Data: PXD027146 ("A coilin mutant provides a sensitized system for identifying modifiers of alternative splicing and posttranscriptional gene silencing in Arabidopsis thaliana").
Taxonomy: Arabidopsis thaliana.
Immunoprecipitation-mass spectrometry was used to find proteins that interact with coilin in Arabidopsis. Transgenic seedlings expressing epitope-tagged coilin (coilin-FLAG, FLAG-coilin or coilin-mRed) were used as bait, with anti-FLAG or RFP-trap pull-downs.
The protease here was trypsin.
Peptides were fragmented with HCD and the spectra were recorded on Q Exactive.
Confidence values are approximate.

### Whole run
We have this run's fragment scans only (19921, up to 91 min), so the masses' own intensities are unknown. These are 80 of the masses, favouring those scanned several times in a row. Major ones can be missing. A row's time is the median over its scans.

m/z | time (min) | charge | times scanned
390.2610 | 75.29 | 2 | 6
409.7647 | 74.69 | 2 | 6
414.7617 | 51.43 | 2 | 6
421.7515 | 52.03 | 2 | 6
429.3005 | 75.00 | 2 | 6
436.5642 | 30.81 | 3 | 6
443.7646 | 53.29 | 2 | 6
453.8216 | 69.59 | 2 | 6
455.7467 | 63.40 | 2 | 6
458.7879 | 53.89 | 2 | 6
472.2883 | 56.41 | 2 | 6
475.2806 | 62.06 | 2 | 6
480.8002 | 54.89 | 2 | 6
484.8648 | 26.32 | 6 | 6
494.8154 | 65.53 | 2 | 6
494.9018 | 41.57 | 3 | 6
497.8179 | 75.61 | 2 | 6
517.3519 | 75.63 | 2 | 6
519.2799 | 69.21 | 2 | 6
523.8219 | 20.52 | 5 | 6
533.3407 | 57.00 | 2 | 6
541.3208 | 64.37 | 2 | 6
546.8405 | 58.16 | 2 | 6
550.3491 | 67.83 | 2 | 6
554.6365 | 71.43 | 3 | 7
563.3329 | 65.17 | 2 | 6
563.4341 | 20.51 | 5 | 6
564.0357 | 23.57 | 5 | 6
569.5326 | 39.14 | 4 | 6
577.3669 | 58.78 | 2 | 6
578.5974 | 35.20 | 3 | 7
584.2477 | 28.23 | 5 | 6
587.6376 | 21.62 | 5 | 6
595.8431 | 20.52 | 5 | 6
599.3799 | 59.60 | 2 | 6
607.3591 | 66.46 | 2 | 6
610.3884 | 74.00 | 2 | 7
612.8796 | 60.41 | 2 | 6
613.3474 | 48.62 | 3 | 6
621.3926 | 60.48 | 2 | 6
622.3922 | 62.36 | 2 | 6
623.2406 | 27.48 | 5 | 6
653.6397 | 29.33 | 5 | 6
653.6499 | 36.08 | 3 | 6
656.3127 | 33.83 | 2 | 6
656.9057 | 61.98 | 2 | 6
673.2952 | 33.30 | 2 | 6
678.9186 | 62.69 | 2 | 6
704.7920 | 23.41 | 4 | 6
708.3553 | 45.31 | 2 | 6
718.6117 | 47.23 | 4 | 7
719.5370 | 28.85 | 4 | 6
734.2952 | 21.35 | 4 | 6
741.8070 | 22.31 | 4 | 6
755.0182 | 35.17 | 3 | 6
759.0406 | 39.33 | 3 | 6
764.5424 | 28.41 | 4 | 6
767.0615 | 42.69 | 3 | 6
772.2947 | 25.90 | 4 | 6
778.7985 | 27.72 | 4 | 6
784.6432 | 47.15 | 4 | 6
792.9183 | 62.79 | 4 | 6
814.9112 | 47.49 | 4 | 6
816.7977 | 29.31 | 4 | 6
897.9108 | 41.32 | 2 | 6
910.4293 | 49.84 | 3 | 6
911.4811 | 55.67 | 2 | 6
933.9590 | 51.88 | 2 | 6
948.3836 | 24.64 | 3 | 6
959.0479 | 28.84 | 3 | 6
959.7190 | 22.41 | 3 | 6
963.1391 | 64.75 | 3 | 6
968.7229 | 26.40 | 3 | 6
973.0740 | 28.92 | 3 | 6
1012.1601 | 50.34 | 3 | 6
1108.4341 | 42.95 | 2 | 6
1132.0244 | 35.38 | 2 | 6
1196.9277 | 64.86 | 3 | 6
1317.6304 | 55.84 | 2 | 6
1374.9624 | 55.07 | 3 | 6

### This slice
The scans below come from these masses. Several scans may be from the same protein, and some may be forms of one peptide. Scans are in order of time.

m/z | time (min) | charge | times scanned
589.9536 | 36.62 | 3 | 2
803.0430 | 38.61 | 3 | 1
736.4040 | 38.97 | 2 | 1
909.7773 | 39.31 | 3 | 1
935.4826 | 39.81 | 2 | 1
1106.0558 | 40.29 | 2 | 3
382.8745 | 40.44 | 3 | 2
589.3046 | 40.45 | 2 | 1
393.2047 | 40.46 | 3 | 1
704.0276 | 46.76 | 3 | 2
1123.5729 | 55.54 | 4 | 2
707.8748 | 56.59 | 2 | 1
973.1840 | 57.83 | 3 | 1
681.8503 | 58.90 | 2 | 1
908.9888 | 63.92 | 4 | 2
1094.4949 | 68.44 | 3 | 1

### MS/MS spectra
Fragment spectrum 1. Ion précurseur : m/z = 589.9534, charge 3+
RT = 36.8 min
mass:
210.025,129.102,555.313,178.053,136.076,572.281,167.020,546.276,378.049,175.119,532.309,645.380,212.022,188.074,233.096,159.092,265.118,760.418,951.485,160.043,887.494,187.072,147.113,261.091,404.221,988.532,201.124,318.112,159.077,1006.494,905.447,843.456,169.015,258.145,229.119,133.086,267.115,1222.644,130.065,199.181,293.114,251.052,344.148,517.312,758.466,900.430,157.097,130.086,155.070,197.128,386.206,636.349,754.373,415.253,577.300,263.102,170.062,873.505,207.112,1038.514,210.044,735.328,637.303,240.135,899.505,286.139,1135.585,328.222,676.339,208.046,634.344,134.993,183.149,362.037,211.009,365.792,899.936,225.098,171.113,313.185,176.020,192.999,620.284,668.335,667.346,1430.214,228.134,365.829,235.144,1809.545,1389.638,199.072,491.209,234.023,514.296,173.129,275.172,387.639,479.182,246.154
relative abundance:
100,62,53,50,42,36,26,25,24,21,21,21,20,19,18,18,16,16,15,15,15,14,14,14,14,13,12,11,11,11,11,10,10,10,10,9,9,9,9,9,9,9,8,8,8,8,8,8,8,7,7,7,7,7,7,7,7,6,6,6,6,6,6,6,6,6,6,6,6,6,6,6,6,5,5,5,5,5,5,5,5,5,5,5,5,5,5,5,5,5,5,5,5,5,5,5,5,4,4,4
Peptide candidates:
1) MEGVESFDIDIKEQK (confidence 99%)
Annotation:
129.102 → y1-H2O
130.086 → y1-NH3
147.113 → y1
233.096 → a2
258.145 → y2-NH3
261.091 → b2
275.172 → y2
318.112 → b3
386.206 → y3-H2O
404.221 → y3
514.296 → y4-H2O
532.309 → y4
546.276 → y14³⁺
667.346 → y11-H2O²⁺
676.339 → y11²⁺
754.373 → y13²⁺
760.418 → y6
873.505 → y7
988.532 → y8
1135.585 → y9
1222.644 → y10

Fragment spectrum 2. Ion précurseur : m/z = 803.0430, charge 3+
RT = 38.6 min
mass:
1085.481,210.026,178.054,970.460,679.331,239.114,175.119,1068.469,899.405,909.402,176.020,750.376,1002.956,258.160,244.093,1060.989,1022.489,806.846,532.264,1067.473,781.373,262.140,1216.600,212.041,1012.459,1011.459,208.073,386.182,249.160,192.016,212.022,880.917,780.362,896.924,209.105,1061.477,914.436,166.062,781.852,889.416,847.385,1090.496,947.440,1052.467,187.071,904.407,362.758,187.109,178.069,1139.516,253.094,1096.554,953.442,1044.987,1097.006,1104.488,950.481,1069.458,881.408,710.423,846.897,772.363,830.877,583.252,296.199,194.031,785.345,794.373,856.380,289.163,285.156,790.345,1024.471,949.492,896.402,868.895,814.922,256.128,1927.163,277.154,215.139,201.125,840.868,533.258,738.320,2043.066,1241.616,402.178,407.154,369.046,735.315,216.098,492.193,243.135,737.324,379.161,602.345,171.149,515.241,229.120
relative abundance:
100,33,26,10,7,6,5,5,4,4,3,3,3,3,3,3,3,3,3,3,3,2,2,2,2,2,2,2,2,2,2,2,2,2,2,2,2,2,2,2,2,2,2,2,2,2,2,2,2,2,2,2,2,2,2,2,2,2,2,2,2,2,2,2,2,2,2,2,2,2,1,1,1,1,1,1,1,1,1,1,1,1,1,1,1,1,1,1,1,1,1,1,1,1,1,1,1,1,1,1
Peptide candidates:
1) YLHQSYDKTN[-17.0265]EEAGTSLTPNR (confidence 20%)
2) YLHQ[-17.0265]SYDKTNEEAGTSLTPNR (confidence 5%)
3) something else (confidence 75%)
Annotation (top candidate):
175.119 → y1
249.160 → a2
277.154 → b2
289.163 → y2
737.324 → b12-H2O²⁺
781.852 → b13²⁺
880.917 → y16-H2O²⁺
881.408 → y16-NH3²⁺
904.407 → b16²⁺
1002.956 → b18-NH3²⁺
1011.459 → b18²⁺

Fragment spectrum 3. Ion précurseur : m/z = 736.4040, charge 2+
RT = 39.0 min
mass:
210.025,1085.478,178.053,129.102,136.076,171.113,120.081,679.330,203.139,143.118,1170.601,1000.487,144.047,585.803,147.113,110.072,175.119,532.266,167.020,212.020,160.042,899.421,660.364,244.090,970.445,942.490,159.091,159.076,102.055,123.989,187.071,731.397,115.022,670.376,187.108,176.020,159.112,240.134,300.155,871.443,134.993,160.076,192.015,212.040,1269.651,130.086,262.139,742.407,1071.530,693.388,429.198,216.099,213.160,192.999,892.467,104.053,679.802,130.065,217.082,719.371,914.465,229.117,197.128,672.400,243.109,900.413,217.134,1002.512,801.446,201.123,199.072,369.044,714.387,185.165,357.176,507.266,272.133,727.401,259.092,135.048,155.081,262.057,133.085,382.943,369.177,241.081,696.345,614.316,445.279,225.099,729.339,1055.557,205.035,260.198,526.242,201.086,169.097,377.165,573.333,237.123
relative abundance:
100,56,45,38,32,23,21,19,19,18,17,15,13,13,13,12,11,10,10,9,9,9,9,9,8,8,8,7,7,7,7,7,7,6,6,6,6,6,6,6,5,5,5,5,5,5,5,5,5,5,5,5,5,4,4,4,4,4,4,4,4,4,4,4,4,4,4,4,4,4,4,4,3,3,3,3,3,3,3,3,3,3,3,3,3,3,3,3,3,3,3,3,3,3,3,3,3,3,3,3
Peptide candidates:
1) VAEEKLGSQLDVLA (confidence 90%)
Annotation:
102.055 → imm(E)
143.118 → a2
171.113 → b2
203.139 → y2
300.155 → b3
429.198 → b4
585.803 → b11²⁺
670.376 → b6
727.401 → b7
942.490 → b9
1170.601 → b11

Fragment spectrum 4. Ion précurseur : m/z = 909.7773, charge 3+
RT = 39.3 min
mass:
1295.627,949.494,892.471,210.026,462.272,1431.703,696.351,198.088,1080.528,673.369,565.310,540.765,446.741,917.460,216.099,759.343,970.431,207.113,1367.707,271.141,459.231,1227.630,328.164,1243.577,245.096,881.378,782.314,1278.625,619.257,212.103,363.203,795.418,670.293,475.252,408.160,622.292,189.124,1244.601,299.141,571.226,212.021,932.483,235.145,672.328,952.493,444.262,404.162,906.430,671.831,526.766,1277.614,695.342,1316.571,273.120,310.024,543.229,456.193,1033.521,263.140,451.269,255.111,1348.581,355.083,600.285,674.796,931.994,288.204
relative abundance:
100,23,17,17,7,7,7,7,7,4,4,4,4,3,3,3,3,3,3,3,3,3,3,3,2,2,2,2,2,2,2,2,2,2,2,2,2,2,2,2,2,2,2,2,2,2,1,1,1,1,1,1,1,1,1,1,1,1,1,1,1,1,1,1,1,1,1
Peptide candidates:
1) SVSGKPGLSDSPTSETWRTWSM[+15.9949]RR via the M+3 peak (confidence 15%)
2) IQTNDEEPFHM[+15.9949]RIIADRQGVEGR (confidence 15%)
3) something else (confidence 70%)
Annotation (top candidate):
1080.528 → b20²⁺
1277.614 → y9-H2O
1278.625 → y9-NH3
1295.627 → y9

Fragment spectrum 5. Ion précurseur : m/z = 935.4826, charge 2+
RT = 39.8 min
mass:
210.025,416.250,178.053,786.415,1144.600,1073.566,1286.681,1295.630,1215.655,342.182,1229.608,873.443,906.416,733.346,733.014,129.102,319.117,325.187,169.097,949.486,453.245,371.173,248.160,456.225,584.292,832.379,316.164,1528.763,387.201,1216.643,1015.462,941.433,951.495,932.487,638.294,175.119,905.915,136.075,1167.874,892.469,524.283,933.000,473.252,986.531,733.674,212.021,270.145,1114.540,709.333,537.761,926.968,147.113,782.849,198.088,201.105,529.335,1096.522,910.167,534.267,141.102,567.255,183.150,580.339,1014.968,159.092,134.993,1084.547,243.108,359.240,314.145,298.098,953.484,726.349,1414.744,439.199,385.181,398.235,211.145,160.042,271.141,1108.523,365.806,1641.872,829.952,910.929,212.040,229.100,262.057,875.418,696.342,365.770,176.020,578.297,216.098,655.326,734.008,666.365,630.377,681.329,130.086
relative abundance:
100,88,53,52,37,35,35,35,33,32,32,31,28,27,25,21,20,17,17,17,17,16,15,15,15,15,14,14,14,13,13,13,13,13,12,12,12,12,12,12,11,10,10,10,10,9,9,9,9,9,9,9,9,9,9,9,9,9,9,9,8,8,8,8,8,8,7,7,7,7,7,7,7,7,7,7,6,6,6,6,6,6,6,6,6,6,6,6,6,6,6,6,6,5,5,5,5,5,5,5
Peptide candidates:
1) MPINQAAASLSPC[+57.0215]LPATK (confidence 99%)
Annotation:
129.102 → y1-H2O
130.086 → y1-NH3
147.113 → y1
201.105 → a2
229.100 → b2
248.160 → y2
270.145 → int(PAT)
271.141 → int(QAA)
314.145 → int(NQA)
325.187 → int(PIN)
342.182 → b3
371.173 → int(PC[+57.0215]L)
385.181 → int(NQAA)
398.235 → y4-H2O
416.250 → y4
439.199 → b4-NH3
453.245 → int(PINQ)
456.225 → b4
524.283 → int(PINQA)
529.335 → y5
567.255 → b5-NH3
584.292 → b5
638.294 → b6-NH3
655.326 → b6
709.333 → b7-NH3
726.349 → b7
786.415 → y7
873.443 → y8
926.968 → precursor-NH3²⁺
986.531 → y9
1073.566 → y10
1084.547 → b11
1144.600 → y11
1215.655 → y12
1286.681 → y13
1414.744 → y14
1528.763 → y15
1641.872 → y16

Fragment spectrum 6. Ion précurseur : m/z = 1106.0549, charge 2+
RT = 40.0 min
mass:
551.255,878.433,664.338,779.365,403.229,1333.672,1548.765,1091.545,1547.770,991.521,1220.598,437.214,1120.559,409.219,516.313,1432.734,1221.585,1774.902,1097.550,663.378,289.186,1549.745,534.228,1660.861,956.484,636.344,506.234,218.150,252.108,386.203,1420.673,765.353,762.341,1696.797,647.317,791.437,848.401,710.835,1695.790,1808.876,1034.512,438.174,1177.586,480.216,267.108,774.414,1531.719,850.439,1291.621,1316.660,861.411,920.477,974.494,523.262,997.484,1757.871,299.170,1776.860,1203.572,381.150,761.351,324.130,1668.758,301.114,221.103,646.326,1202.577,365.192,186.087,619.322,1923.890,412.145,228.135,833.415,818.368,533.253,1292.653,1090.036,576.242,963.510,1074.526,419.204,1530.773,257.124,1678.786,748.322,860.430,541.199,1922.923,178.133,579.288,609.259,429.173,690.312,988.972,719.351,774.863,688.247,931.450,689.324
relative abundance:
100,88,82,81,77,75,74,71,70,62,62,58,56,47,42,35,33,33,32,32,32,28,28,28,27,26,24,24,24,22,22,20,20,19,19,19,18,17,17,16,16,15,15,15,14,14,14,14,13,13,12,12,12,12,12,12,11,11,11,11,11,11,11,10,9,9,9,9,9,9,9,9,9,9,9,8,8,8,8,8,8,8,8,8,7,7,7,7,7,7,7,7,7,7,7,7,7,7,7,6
Peptide candidates:
1) LGEHNIDVLEGNEQFINAAK (confidence 99%)
Annotation:
186.087 → int(NA)
218.150 → y2
228.135 → int(NI)
252.108 → int(HN)
257.124 → int(NAA)
267.108 → int(EH)
289.186 → y3
299.170 → int(INA)
301.114 → int(EGN)
324.130 → int(GEH)
365.192 → int(HNI)
381.150 → int(EHN)
386.203 → y4-NH3
403.229 → y4
409.219 → a4
419.204 → b4-H2O
429.173 → int(GNEQ)
437.214 → b4
438.174 → int(GEHN)
480.216 → int(HNID)
516.313 → y5
523.262 → a5
533.253 → b5-H2O
534.228 → b5-NH3
551.255 → b5
636.344 → a6
646.326 → b12²⁺
647.317 → b6-NH3
663.378 → y6
664.338 → b6
710.835 → b13²⁺
761.351 → b7-H2O
762.341 → b7-NH3
774.414 → y7-NH3
774.863 → b14²⁺
779.365 → b7
791.437 → y7
848.401 → b15²⁺
850.439 → a8
860.430 → b8-H2O
861.411 → b8-NH3
878.433 → b8
920.477 → y8
956.484 → y17²⁺
974.494 → b9-NH3
988.972 → b18-NH3²⁺
991.521 → b9
997.484 → b18²⁺
1034.512 → y9
1074.526 → y10-NH3
1091.545 → y10
1097.550 → precursor-NH3²⁺
1120.559 → b10
1177.586 → b11
1202.577 → y11-H2O
1203.572 → y11-NH3
1220.598 → y11
1291.621 → b12
1316.660 → y12-NH3
1333.672 → y12
1420.673 → b13
1432.734 → y13
1531.719 → b14-NH3
1547.770 → y14
1548.765 → y14 isotope
1660.861 → y15
1678.786 → b15-NH3
1695.790 → b15
1696.797 → b15 isotope
1757.871 → y16-NH3
1774.902 → y16
1808.876 → b16
1922.923 → b17

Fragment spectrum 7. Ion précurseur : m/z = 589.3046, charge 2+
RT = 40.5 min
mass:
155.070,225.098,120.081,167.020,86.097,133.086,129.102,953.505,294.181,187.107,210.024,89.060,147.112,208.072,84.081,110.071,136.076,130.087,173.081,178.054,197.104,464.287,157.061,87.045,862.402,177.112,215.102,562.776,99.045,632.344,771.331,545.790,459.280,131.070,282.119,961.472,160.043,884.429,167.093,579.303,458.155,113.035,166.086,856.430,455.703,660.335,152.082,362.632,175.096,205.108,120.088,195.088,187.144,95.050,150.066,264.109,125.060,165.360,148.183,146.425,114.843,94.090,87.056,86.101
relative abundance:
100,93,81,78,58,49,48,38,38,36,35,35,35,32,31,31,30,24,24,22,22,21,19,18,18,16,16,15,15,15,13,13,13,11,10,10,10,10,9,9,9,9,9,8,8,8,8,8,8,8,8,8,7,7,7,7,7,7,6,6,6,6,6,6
Peptide candidates:
1) SHGGFLDGLFK (confidence 99%)
Annotation:
84.081 → imm(K-NH3)
86.097 → imm(L/I)
110.071 → imm(H)
120.081 → imm(F)
129.102 → y1-H2O
130.087 → y1-NH3
147.112 → y1
197.104 → a2
225.098 → b2
264.109 → b3-H2O
282.119 → b3
294.181 → y2
464.287 → y4
545.790 → y10²⁺
771.331 → b8
856.430 → a9
884.429 → b9
953.505 → y9

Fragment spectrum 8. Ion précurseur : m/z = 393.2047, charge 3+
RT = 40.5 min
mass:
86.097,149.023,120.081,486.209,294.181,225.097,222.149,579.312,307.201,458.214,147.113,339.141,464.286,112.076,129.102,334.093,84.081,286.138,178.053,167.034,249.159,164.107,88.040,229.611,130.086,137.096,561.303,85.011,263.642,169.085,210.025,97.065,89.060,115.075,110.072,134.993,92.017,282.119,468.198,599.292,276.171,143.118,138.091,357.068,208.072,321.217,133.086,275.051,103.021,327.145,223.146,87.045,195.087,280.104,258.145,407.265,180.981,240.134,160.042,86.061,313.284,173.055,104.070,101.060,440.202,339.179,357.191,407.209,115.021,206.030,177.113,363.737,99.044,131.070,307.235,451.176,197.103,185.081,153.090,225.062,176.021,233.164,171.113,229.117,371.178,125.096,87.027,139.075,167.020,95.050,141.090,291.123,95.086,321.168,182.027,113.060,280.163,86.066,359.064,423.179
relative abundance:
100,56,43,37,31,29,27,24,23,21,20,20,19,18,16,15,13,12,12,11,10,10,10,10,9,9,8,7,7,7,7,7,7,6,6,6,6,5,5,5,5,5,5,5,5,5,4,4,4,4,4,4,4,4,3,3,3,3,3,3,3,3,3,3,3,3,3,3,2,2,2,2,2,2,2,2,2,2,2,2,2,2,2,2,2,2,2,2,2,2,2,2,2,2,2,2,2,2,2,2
Same neutral mass as scan 7, in a different charge state and at about the same time. Shared peaks include scan 7's b2, b3, y1, y2 and y4.
Peptide candidates:
1) SHGGFLDGLFK (confidence 99%)
Annotation:
84.081 → imm(K-NH3)
86.097 → imm(L/I)
88.040 → imm(D)
110.072 → imm(H)
120.081 → imm(F)
129.102 → y1-H2O
130.086 → y1-NH3
143.118 → int(GL-CO)
147.113 → y1
171.113 → int(GL)
173.055 → int(DG)
195.087 → int(HG)
197.103 → a2
225.097 → b2
229.117 → int(LD)
276.171 → y2-H2O
282.119 → b3
286.138 → int(LDG)
294.181 → y2
339.141 → b4
407.265 → y3
458.214 → a5
464.286 → y4
468.198 → b5-H2O
486.209 → b5
561.303 → y5-H2O
579.312 → y5
599.292 → b6

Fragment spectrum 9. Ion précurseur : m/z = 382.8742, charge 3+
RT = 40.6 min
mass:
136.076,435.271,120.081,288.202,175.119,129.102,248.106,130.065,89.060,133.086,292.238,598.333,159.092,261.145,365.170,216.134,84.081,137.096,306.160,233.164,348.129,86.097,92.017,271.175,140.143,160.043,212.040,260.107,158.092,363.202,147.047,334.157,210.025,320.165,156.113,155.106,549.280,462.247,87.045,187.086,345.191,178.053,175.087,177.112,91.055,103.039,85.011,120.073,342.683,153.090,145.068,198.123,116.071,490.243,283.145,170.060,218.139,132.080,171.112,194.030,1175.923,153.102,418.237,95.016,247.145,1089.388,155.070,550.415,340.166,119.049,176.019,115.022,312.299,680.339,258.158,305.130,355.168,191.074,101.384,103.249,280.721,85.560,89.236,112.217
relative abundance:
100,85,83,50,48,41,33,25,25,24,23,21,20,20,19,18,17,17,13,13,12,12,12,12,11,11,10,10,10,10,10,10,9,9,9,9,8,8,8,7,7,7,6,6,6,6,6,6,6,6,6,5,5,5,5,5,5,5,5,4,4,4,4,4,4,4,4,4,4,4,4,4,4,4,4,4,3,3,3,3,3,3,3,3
Peptide candidates:
1) SKFWYFLR (confidence 98%)
Annotation:
84.081 → imm(K-NH3)
86.097 → imm(L/I)
120.081 → imm(F)
136.076 → imm(Y)
158.092 → y1-NH3
159.092 → imm(W)
175.119 → y1
198.123 → b2-H2O
216.134 → b2
218.139 → y3²⁺
271.175 → y2-NH3
288.202 → y2
306.160 → int(FW-CO)
334.157 → int(FW)
345.191 → b3-H2O
363.202 → b3
435.271 → y3
462.247 → int(KFW)
549.280 → b4
598.333 → y4

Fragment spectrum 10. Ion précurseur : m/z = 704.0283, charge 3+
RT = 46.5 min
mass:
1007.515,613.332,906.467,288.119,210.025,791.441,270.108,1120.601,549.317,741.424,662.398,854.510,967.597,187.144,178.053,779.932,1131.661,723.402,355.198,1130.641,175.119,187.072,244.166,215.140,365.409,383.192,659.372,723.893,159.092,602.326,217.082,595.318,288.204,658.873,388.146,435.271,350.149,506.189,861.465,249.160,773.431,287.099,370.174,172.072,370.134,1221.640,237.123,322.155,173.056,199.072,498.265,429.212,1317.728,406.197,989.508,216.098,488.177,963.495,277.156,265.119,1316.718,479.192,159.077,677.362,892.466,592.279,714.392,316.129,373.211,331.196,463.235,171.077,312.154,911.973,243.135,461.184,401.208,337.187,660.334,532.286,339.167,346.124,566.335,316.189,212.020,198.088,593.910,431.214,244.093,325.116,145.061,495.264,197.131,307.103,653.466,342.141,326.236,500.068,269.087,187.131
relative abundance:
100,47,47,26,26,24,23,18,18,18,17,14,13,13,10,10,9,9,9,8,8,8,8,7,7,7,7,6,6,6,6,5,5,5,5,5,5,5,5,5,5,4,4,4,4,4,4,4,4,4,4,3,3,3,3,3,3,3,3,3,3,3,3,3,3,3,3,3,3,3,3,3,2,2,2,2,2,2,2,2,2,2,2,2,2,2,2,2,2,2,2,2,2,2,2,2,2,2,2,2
Peptide candidates:
1) VELEAKVDALNDEINFLR and a sodium ion in place of a proton (+21.982 Da), position not fixed by the fragments (confidence 40%)
2) something else (confidence 60%)
Annotation:
175.119 → y1
288.204 → y2
435.271 → y3
532.286 → y4-NH3
549.317 → y4
660.334 → b12²⁺
662.398 → y5
773.431 → b7-H2O
791.441 → b7
906.467 → b8

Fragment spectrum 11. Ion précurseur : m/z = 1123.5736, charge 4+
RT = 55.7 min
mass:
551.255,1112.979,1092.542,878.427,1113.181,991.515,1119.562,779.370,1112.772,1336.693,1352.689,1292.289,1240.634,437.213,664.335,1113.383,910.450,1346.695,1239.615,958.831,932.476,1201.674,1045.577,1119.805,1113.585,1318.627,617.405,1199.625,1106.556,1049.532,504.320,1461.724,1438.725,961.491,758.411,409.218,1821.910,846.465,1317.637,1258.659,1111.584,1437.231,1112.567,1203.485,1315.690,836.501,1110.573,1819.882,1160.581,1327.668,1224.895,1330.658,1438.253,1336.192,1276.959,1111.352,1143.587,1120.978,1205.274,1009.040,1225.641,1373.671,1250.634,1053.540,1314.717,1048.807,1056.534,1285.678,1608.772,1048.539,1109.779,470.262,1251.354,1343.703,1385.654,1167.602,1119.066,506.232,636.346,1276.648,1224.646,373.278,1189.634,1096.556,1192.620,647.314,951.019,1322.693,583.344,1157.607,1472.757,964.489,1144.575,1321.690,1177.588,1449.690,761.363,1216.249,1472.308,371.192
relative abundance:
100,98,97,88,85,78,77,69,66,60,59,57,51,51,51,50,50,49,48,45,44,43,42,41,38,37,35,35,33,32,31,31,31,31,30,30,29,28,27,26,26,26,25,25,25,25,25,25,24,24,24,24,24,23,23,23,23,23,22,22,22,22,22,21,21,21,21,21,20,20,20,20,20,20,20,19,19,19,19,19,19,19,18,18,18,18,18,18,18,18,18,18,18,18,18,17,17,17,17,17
Peptide candidates:
1) LGEHNIDVLEGNEQFINAAKIITH[+15.9949]PNFNGNTLDNDIMLIK (confidence 25%)
2) something else (confidence 75%)
Annotation:
373.278 → y3
409.218 → a4
437.213 → b4
504.320 → y4
551.255 → b5
617.405 → y5
636.346 → y11-H2O²⁺
647.314 → b6-NH3
664.335 → b6
761.363 → b7-H2O
779.370 → b7
846.465 → y7
878.427 → b8
961.491 → y8
991.515 → b9
1119.066 → precursor-H2O⁴⁺
1144.575 → b21-H2O²⁺
1157.607 → y10-H2O
1160.581 → b11-NH3
1167.602 → y31³⁺
1177.588 → b11
1205.274 → y32³⁺
1240.634 → y22-H2O²⁺
1276.648 → y34³⁺
1292.289 → b35³⁺
1346.695 → y12
1373.671 → b37³⁺

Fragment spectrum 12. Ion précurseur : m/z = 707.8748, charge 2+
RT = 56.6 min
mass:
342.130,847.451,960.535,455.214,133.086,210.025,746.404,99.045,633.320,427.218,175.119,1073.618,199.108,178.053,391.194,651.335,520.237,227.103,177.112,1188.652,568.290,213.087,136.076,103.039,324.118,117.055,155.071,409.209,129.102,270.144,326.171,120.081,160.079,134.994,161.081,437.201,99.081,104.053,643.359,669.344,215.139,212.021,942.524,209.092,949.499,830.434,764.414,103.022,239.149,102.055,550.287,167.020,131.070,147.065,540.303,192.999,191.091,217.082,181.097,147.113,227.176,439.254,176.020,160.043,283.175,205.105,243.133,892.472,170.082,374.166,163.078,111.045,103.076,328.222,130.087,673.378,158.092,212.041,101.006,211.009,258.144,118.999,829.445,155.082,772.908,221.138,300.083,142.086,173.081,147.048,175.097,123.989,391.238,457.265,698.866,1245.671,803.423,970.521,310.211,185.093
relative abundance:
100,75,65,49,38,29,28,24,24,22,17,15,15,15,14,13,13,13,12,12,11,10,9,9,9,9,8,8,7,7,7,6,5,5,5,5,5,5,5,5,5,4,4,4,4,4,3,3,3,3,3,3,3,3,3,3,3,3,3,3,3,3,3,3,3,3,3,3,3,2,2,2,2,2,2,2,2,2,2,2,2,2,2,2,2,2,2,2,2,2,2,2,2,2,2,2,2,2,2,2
Peptide candidates:
1) PEDLLQSIVSGEK (confidence 45%)
2) something else (confidence 55%)
Annotation:
102.055 → imm(E)
129.102 → y1-H2O
130.087 → y1-NH3
147.113 → y1
199.108 → a2
209.092 → b2-H2O
227.103 → b2
227.176 → int(LL)
258.144 → y2-H2O
324.118 → b3-H2O
342.130 → b3
427.218 → a4
437.201 → b4-H2O
455.214 → b4
550.287 → b5-H2O
698.866 → precursor-H2O²⁺
829.445 → y8-H2O
847.451 → y8
942.524 → y9-H2O
960.535 → y9
1073.618 → y10
1188.652 → y11

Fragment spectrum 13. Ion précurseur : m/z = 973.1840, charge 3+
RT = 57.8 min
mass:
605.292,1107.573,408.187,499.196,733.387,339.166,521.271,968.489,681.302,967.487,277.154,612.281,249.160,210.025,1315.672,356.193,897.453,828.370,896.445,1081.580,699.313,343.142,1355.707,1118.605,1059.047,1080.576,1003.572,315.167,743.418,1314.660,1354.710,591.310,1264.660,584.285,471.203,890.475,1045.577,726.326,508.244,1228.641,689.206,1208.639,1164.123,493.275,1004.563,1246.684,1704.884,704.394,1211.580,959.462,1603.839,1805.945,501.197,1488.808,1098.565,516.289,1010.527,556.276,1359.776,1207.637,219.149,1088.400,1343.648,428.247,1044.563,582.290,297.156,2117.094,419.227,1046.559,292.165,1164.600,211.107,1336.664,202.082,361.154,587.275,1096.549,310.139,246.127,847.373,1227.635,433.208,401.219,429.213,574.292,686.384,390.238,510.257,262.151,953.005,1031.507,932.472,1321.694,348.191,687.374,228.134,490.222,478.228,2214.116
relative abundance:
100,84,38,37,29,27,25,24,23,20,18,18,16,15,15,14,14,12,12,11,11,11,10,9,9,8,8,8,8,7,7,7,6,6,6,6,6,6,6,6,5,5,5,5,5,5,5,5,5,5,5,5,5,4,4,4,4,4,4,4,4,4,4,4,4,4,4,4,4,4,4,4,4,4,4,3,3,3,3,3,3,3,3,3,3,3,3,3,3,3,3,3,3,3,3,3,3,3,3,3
Peptide candidates:
1) IYISNLPPDVTTDELKDLFGGIGQVGR (confidence 99%)
Annotation:
249.160 → a2
277.154 → b2
297.156 → int(ISN-H2O)
310.139 → int(PPD)
315.167 → int(ISN)
390.238 → b3
428.247 → int(ISNL)
433.208 → int(DLFG)
478.228 → int(YISN)
510.257 → int(PPDVT)
516.289 → y5
574.292 → b5-NH3
591.310 → b5
686.384 → y7
687.374 → b6-NH3
704.394 → b6
743.418 → y8
890.475 → y9
953.005 → y18²⁺
967.487 → precursor-NH3³⁺
1003.572 → y10
1010.527 → y19²⁺
1059.047 → y20²⁺
1098.565 → y21-H2O²⁺
1107.573 → y21²⁺
1118.605 → y11
1164.123 → y22²⁺
1246.684 → y12
1264.660 → y24²⁺
1359.776 → y13
1488.808 → y14
1603.839 → y15
1704.884 → y16
1805.945 → y17
2117.094 → y20
2214.116 → y21
Looks chimeric with: QVQC[+57.0215]ISFIAYKPPSFTG, charge 2, m/z 971.99; its peaks: b2 228.134, b3 356.193, y5 508.244, y6 605.292, y7 733.387, y8 896.445, y10 1080.576, y11 1227.635

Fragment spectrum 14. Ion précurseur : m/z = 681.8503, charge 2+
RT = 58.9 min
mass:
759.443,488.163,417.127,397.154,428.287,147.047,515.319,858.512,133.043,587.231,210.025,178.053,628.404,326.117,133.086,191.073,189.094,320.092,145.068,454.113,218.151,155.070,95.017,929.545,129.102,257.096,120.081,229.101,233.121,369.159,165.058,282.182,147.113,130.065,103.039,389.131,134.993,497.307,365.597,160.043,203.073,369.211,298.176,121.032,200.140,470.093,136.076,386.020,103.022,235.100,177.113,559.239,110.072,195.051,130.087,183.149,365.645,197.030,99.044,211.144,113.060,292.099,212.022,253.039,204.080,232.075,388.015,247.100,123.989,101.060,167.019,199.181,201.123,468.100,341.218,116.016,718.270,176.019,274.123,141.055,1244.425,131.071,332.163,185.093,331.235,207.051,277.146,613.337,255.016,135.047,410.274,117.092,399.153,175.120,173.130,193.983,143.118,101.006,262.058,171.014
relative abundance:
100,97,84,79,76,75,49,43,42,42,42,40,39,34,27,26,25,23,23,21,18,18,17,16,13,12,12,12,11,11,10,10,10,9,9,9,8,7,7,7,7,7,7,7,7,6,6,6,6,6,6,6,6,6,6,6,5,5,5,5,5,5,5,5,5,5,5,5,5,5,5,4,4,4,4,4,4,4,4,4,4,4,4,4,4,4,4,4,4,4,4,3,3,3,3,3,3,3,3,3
Peptide candidates:
1) C[+57.0215]LC[+57.0215]AVMLSPLAK (confidence 99%)
Annotation:
129.102 → y1-H2O
130.087 → y1-NH3
133.043 → a1
147.113 → y1
200.140 → y2-H2O
201.123 → y2-NH3
218.151 → y2
274.123 → b2
282.182 → int(PLA)
298.176 → int(LSP)
331.235 → y3
332.163 → int(MLS)
369.211 → int(SPLA)
410.274 → y4-H2O
428.287 → y4
497.307 → y5-H2O
515.319 → y5
628.404 → y6
759.443 → y7
858.512 → y8
929.545 → y9

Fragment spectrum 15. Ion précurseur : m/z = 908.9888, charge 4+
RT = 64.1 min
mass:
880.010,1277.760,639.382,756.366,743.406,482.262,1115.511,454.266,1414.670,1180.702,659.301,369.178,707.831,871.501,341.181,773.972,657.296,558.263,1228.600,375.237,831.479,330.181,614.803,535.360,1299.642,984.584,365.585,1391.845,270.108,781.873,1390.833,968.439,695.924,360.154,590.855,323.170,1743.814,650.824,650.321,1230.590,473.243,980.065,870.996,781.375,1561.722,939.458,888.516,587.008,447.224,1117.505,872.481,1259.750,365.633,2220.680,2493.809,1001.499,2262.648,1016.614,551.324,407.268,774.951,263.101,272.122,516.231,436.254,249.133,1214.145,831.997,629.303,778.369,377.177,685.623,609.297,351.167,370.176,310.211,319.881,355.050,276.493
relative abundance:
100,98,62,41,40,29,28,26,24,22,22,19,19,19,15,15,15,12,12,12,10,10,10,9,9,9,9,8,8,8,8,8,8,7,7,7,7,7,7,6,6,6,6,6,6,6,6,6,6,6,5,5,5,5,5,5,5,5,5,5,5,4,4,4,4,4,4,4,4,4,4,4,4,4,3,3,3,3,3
Peptide candidates:
1) FSDGHIVPDFIADFISIPN[+0.9840]GVLPPVLKPGVDISR (confidence 98%)
Annotation:
263.101 → int(DF)
270.108 → int(PN[+0.9840]G)
272.122 → int(N[+0.9840]GV)
310.211 → int(IVP)
360.154 → int(PDF)
369.178 → int(PN[+0.9840]GV)
375.237 → y3
407.268 → int(VLPP)
436.254 → y8²⁺
447.224 → int(DFIA)
482.262 → int(PN[+0.9840]GVL)
535.360 → int(PPVLK)
558.263 → b10²⁺
587.008 → y17³⁺
590.855 → y11²⁺
614.803 → b11²⁺
629.303 → a6
639.382 → y12²⁺
650.321 → b12²⁺
650.824 → b12²⁺ isotope
657.296 → b6
659.301 → int(PDFIAD)
695.924 → y13²⁺
707.831 → b13²⁺
743.406 → y7
756.366 → b7
773.972 → y15²⁺
781.375 → b14²⁺
781.873 → b14²⁺ isotope
831.479 → y16²⁺
870.996 → y17-H2O²⁺
871.501 → y8
880.010 → y17²⁺
968.439 → b9
980.065 → y19²⁺
984.584 → y9
1115.511 → b10
1180.702 → y11
1228.600 → b11
1259.750 → y12-H2O
1277.760 → y12
1299.642 → b12
1390.833 → y13
1391.845 → y13 isotope
1414.670 → b13
1561.722 → b14

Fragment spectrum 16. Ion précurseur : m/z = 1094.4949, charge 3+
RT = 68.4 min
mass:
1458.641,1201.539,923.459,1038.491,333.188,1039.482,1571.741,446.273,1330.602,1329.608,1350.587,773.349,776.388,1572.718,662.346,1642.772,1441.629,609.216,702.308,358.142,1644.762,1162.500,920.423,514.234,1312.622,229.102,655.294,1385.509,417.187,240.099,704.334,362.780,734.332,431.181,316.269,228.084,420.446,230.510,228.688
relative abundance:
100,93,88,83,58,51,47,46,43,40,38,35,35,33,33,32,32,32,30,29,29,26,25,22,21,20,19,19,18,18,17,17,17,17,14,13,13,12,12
Peptide candidates:
1) TSPMEGVAFTVDDFAAAIEQYDFNSEIGTR (confidence 90%)
Annotation:
229.102 → int(PM)
333.188 → y3
358.142 → int(PME)
446.273 → y4
514.234 → int(PMEGV)
662.346 → y6
702.308 → b7
773.349 → b8
776.388 → y7
920.423 → b9
923.459 → y8
1038.491 → y9
1201.539 → y10
1329.608 → y11
1330.602 → y11 isotope
1350.587 → b13
1441.629 → y12-NH3
1458.641 → y12
1571.741 → y13
1642.772 → y14

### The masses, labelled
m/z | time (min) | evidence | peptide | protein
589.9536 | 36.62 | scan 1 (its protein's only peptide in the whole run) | MEGVESFDIDIKEQK | CCH (rests on one peptide)
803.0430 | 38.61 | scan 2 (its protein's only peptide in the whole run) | YLHQSYDKTN[-17.0265]EEAGTSLTPNR (only a guess) | WSD9, if the peptide is right (rests on one peptide)
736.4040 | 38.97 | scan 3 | VAEEKLGSQLDVLA | RPL13AB (or a close relative)
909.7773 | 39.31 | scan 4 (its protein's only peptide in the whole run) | SVSGKPGLSDSPTSETWRTWSM[+15.9949]RR via the M+3 peak (only a guess) | PTST2, if the peptide is right (rests on one peptide)
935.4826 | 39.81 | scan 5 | MPINQAAASLSPC[+57.0215]LPATK | hypothetical protein (A0A7G2EE50)
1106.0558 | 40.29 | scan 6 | LGEHNIDVLEGNEQFINAAK | Trypsin (P00761) of Sus scrofa, a contaminant
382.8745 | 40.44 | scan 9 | SKFWYFLR | RPL18AB
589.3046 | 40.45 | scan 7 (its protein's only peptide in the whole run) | SHGGFLDGLFK | PARCL (rests on one peptide)
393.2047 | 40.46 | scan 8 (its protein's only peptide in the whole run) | SHGGFLDGLFK | PARCL (rests on one peptide)
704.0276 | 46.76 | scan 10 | VELEAKVDALNDEINFLR with a sodium ion in place of a proton (+21.982 Da); the site is not settled (only a guess) | -
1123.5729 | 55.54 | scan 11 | LGEHNIDVLEGNEQFINAAKIITH[+15.9949]PNFNGNTLDNDIMLIK (only a guess) | Trypsin (P00761) of Sus scrofa, a contaminant, if the peptide is right
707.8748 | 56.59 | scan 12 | PEDLLQSIVSGEK (only a guess) | -
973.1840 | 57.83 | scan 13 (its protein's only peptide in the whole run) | IYISNLPPDVTTDELKDLFGGIGQVGR | TAF15B (rests on one peptide)
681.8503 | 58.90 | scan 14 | C[+57.0215]LC[+57.0215]AVMLSPLAK | hypothetical protein (A0A7G2EE50)
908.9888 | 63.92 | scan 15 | FSDGHIVPDFIADFISIPN[+0.9840]GVLPPVLKPGVDISR | ESM1
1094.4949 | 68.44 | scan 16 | TSPMEGVAFTVDDFAAAIEQYDFNSEIGTR | RPS1

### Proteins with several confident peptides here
- Scans 5 and 14: 2 peptides of hypothetical protein (AT9943_LOCUS8791, A0A7G2EE50). These scans cover residues 452-469 and 493-504 of its 537 residues.